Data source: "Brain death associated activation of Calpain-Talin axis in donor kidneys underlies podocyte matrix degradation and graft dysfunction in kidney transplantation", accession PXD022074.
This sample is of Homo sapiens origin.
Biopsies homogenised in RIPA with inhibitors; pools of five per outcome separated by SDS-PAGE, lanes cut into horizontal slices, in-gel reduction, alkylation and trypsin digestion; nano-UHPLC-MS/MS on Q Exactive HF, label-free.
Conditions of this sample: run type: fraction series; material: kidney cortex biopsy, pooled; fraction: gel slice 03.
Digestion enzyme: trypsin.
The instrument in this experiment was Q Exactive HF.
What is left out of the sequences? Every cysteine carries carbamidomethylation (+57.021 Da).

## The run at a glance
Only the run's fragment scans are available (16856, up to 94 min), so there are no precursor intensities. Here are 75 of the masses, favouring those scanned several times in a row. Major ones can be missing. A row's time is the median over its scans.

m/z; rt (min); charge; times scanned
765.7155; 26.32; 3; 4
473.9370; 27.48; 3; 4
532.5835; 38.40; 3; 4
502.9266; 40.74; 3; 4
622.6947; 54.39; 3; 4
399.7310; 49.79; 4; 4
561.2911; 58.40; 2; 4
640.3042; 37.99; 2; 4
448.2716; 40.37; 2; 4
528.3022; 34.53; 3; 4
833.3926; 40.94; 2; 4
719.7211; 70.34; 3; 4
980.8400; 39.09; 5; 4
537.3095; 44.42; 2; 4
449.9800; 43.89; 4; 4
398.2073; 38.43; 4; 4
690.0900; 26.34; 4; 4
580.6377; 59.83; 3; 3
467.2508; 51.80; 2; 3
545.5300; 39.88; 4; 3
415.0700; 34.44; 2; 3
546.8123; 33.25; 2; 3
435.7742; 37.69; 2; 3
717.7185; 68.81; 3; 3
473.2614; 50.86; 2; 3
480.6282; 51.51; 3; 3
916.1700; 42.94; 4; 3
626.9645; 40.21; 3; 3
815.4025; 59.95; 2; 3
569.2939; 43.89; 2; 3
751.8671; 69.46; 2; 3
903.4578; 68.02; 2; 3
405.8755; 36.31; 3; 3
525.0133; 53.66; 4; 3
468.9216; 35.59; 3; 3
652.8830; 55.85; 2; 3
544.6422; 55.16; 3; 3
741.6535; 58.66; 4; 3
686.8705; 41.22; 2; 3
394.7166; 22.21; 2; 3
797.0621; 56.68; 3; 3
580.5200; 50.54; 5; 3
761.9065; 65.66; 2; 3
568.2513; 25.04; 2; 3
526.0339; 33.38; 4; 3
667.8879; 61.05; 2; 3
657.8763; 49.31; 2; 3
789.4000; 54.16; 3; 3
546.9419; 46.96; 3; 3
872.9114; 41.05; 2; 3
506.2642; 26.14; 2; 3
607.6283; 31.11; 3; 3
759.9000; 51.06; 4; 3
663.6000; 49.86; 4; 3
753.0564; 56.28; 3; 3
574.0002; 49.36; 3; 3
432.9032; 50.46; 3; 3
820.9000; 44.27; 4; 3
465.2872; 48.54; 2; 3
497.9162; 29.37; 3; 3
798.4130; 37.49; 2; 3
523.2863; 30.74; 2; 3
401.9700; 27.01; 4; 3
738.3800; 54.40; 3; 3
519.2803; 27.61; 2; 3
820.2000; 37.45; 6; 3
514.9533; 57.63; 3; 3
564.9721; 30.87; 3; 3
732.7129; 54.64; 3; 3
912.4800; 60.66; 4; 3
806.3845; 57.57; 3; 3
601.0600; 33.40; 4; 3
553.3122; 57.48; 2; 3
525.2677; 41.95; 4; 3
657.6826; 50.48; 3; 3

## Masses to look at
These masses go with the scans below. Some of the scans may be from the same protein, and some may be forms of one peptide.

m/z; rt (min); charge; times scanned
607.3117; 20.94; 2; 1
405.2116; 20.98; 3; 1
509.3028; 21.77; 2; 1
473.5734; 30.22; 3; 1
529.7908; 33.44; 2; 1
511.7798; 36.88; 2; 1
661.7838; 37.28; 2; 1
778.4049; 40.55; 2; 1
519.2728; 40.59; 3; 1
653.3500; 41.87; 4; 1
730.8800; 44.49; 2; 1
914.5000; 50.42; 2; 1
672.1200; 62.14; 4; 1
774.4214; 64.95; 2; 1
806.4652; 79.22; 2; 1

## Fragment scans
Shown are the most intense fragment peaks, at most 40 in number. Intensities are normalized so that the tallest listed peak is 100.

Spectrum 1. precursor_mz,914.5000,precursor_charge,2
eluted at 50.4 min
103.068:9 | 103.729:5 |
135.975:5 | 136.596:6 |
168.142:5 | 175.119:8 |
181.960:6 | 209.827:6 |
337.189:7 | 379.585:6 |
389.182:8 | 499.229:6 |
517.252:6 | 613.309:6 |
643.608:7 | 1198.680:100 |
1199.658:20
What each peak is: y1 at 175.119; b4 at 389.182; b5-H2O at 499.229; b5 at 517.252; b6-NH3 at 613.309; y10 at 1198.680
Matches:
1) LGMSQIPQKDLLETVR | 0.90
Source protein: Utrophin (UTRN, P46939)

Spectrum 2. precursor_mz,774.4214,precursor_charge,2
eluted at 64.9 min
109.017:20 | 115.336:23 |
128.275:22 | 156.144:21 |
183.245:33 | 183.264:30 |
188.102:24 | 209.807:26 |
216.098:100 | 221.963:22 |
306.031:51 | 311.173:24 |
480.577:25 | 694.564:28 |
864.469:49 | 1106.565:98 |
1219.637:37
What each peak is: a2 at 188.102; b2 at 216.098; b3-H2O at 311.173; y7 at 864.469; y10 at 1106.565; y11 at 1219.637
Matches:
1) NTLLNGAAIFFPNR | 0.90
Source protein: Zinc finger ZZ-type and EF-hand domain-containing protein 1 (ZZEF1, O43149)

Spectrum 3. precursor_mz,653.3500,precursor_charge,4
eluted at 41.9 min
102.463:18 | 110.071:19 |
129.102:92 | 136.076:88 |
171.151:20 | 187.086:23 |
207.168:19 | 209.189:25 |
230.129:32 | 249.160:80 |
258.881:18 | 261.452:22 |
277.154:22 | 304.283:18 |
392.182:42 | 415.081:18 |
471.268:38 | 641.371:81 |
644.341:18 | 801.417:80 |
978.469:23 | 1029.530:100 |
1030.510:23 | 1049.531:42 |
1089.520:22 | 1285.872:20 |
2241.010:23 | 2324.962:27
What each peak is: none
Matches: none found

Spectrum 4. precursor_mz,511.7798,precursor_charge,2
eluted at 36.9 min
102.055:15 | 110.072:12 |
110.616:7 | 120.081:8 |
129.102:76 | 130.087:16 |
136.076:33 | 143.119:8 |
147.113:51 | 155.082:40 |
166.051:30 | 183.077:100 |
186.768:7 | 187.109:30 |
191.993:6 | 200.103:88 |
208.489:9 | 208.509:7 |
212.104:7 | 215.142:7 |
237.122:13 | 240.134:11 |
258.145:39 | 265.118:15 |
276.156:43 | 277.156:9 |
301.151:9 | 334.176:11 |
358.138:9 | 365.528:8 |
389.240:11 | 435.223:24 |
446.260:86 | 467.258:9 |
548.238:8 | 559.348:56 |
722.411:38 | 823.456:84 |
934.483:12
What each peak is: imm(E) at 102.055; y1-H2O at 129.102; y1-NH3 at 130.087; imm(Y) at 136.076; y1 at 147.113; b2-NH3 at 183.077; b2 at 200.103; internal-TY-CO at 237.122; y2-H2O at 258.145; internal-TY at 265.118; y2 at 276.156; internal-YL at 277.156; b3 at 301.151; internal-YLG at 334.176; y3 at 389.240; internal-TYLG at 435.223; y4 at 446.260; y8-H2O++ at 467.258; y5 at 559.348; y6 at 722.411; y7 at 823.456; y8-NH3 at 934.483
Matches:
1) AQTYLGIEK | 0.99
Source protein: Utrophin (UTRN, P46939)

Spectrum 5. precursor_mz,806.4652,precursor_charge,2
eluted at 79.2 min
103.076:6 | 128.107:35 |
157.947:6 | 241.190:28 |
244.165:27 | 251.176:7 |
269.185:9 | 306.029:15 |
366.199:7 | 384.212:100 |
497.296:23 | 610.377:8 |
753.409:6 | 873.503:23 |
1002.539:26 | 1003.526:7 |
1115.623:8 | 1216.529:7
What each peak is: a1 at 128.107; a2 at 241.190; y2 at 244.165; b2-H2O at 251.176; b2 at 269.185; b3-H2O at 366.199; b3 at 384.212; b4 at 497.296; b5 at 610.377; y9 at 873.503; y10 at 1002.539; y11 at 1115.623
Matches:
1) [Acetyl]-LLDLLEGLTGTSLPK | 0.40
Source protein: Utrophin (UTRN, P46939), if the peptide is right

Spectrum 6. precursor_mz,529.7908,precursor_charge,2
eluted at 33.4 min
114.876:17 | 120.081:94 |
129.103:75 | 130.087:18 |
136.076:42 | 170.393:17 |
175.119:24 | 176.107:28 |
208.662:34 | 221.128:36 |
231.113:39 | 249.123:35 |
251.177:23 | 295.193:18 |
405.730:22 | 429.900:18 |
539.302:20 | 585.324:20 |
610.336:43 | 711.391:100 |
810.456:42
What each peak is: imm(F) at 120.081; y1 at 175.119; a2 at 221.128; b2-H2O at 231.113; b2 at 249.123; y8++ at 405.730; y5 at 539.302; y6 at 610.336; y7 at 711.391; y8 at 810.456
Matches:
1) FTVTAGHLGR | 0.99
Source protein: Zinc finger ZZ-type and EF-hand domain-containing protein 1 (ZZEF1, O43149)

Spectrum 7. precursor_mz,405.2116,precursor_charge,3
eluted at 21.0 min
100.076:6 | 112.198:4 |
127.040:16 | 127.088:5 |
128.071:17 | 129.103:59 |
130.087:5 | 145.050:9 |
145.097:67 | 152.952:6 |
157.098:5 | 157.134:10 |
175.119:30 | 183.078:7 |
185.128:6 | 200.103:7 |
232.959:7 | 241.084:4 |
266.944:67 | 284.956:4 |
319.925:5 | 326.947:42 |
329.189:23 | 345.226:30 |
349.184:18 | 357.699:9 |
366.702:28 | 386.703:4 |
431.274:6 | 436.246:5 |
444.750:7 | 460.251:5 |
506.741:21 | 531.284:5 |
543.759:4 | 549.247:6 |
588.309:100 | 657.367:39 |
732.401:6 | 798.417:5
What each peak is: a2 at 157.134; y1 at 175.119; b2 at 185.128; y5++ at 329.189; y6++ at 386.703; y3 at 431.274; y8-NH3++ at 506.741; y5 at 657.367
Matches:
1) IAQEDPEKQR | 0.99
Source protein: Zinc finger ZZ-type and EF-hand domain-containing protein 1 (ZZEF1, O43149)

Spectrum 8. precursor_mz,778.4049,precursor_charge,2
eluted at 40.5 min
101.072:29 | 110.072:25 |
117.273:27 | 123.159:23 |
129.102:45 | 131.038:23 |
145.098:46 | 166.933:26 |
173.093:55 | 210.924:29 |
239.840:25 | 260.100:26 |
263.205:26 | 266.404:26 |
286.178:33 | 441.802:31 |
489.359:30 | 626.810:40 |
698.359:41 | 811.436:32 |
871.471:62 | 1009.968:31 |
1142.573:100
What each peak is: imm(Q) at 101.072; y1-H2O at 129.102; a2 at 145.098; b2 at 173.093; b3 at 286.178; y10-H2O++ at 626.810; y5 at 698.359; y6 at 811.436; y9 at 1142.573
Matches:
1) TAIQTTEIKEYMK | 0.90
Source protein: Utrophin (UTRN, P46939)

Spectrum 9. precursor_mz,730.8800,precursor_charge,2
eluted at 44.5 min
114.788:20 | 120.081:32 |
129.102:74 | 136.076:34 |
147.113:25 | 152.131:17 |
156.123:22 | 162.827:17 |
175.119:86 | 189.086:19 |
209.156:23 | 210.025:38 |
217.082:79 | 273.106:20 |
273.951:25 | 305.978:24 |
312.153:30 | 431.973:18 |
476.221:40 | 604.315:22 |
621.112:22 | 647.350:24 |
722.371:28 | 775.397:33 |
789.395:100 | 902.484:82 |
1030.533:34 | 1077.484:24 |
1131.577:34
What each peak is: y1 at 175.119; a2 at 189.086; b2 at 217.082; b3-H2O at 312.153; y3 at 476.221; y4 at 604.315; parent-NH3++ at 722.371; y6 at 789.395; y7 at 902.484; y8 at 1030.533; y9 at 1131.577
Matches:
1) DTLTQLNAKWDR | 0.99
Source protein: Utrophin (UTRN, P46939)

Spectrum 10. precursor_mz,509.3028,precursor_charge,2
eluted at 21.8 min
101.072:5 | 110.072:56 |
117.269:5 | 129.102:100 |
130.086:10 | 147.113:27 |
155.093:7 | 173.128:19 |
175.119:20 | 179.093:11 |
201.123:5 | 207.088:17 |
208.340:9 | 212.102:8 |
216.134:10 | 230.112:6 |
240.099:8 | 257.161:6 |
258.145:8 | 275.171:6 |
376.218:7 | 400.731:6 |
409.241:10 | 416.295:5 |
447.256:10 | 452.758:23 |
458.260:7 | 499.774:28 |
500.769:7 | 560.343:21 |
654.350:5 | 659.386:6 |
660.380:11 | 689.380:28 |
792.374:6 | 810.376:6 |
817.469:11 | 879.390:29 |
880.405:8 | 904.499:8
What each peak is: imm(Q) at 101.072; y1-H2O at 129.102; y1-NH3 at 130.086; y1 at 147.113; a2 at 173.128; b2 at 201.123; y2-H2O at 257.161; y2-NH3 at 258.145; y2 at 275.171; y3 at 376.218; y7-NH3++ at 400.731; y7++ at 409.241; y4 at 447.256; y8++ at 452.758; b4 at 458.260; y5 at 560.343; y6 at 689.380; y7 at 817.469; y8 at 904.499
Matches:
1) LSKEIATQK | 0.99
Source protein: Utrophin (UTRN, P46939)

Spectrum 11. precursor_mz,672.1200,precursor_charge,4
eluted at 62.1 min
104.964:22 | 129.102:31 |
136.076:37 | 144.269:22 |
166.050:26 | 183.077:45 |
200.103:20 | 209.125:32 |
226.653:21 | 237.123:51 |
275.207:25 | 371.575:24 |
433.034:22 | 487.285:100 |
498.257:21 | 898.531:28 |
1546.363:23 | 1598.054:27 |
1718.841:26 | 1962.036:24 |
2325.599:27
What each peak is: y1-H2O at 129.102; imm(Y) at 136.076; b2-NH3 at 183.077; b2 at 200.103; y2 at 275.207; y4 at 487.285; y8 at 898.531
Matches:
1) AQTYLGIEKLLDPEDVAVQLPDKK picked at isotope +2 | 0.60
Source protein: Utrophin (UTRN, P46939), if the peptide is right

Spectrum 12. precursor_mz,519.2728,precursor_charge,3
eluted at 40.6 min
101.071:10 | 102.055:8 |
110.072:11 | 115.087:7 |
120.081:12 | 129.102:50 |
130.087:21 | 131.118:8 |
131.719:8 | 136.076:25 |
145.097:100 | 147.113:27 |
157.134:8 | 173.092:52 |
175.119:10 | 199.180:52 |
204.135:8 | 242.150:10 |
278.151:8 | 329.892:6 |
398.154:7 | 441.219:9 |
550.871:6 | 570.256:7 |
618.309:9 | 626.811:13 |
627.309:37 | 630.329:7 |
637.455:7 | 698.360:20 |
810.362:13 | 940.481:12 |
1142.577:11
Same neutral mass as scan 8, in a different charge state and at about the same time. Recurring here: that scan's b2, y5 and y9.
What each peak is: imm(Q) at 101.071; imm(E) at 102.055; y1-H2O at 129.102; y1-NH3 at 130.087; imm(Y) at 136.076; a2 at 145.097; y1 at 147.113; b2 at 173.092; internal-IQ at 242.150; y2 at 278.151; y3 at 441.219; y4 at 570.256; y10-H2O++ at 626.811; y10-NH3++ at 627.309; y5 at 698.360; y7 at 940.481; y9 at 1142.577
Matches:
1) TAIQTTEIKEYMK | 0.99
Source protein: Utrophin (UTRN, P46939)

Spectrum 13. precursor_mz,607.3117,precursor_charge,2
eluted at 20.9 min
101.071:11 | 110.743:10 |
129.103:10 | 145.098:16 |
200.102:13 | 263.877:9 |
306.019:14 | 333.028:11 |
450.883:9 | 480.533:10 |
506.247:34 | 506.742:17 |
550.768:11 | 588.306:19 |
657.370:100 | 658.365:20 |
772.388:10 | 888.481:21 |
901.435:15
What each peak is: imm(Q) at 101.071; internal-AQ at 200.102; y8-H2O++ at 506.247; y8-NH3++ at 506.742; y9++ at 550.768; y5 at 657.370; y6 at 772.388; y7 at 901.435
Matches:
1) IAQEDPEKQR | 0.90
Source protein: Zinc finger ZZ-type and EF-hand domain-containing protein 1 (ZZEF1, O43149)

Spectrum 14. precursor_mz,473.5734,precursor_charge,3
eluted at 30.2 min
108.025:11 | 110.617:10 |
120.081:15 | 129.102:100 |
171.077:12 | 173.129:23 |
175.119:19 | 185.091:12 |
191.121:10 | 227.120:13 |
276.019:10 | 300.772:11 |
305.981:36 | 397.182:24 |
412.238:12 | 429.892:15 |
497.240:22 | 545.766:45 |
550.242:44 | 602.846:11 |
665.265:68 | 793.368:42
What each peak is: y1 at 175.119; internal-PS at 185.091; y6++ at 397.182; y8++ at 497.240; y9++ at 545.766; y4 at 550.242; y5 at 665.265; y6 at 793.368
Matches:
1) QSLPSLKDSCQR | 0.99
Source protein: Utrophin (UTRN, P46939)

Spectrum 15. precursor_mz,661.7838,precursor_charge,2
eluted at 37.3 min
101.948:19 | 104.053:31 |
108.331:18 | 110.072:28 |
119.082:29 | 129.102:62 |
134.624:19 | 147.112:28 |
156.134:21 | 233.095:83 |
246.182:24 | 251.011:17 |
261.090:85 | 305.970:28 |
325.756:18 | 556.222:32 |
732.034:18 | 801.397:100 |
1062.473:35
What each peak is: imm(M) at 104.053; y1-H2O at 129.102; y1 at 147.112; a2 at 233.095; y2 at 246.182; b2 at 261.090; internal-PLDDD at 556.222; y7 at 801.397; y9 at 1062.473
Matches:
1) METCPLDDDVK | 0.90
Source protein: Utrophin (UTRN, P46939)

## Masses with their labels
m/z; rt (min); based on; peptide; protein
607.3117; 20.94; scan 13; IAQEDPEKQR; ZZEF1
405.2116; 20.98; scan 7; IAQEDPEKQR; ZZEF1
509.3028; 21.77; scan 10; LSKEIATQK; UTRN
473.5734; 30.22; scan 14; QSLPSLKDSCQR; UTRN
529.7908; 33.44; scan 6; FTVTAGHLGR; ZZEF1
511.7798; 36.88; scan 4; AQTYLGIEK; UTRN
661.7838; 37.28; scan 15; METCPLDDDVK; UTRN
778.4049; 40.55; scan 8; TAIQTTEIKEYMK; UTRN
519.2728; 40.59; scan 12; TAIQTTEIKEYMK; UTRN
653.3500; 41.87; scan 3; unlabelled; -
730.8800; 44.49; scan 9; DTLTQLNAKWDR; UTRN
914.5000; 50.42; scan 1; LGMSQIPQKDLLETVR; UTRN
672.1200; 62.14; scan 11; AQTYLGIEKLLDPEDVAVQLPDKK picked at isotope +2 (uncertain); UTRN, if the peptide is right
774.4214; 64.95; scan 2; NTLLNGAAIFFPNR; ZZEF1
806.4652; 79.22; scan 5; [Acetyl]-LLDLLEGLTGTSLPK (only a guess); UTRN, if the peptide is right

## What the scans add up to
- Scans 1, 4, 8, 9, 10, 12, 14 and 15: 7 peptides of Utrophin (UTRN, P46939). These scans cover residues 218-226, 444-454, 642-657, 708-720, 832-843, 1109-1117 and 1948-1959 of its 3433 residues. Scans 5 and 11 may belong here too.
- Scans 2, 6, 7 and 13: 3 peptides of Zinc finger ZZ-type and EF-hand domain-containing protein 1 (ZZEF1, O43149). These scans cover residues 858-871, 1755-1764 and 2792-2801 of its 2961 residues.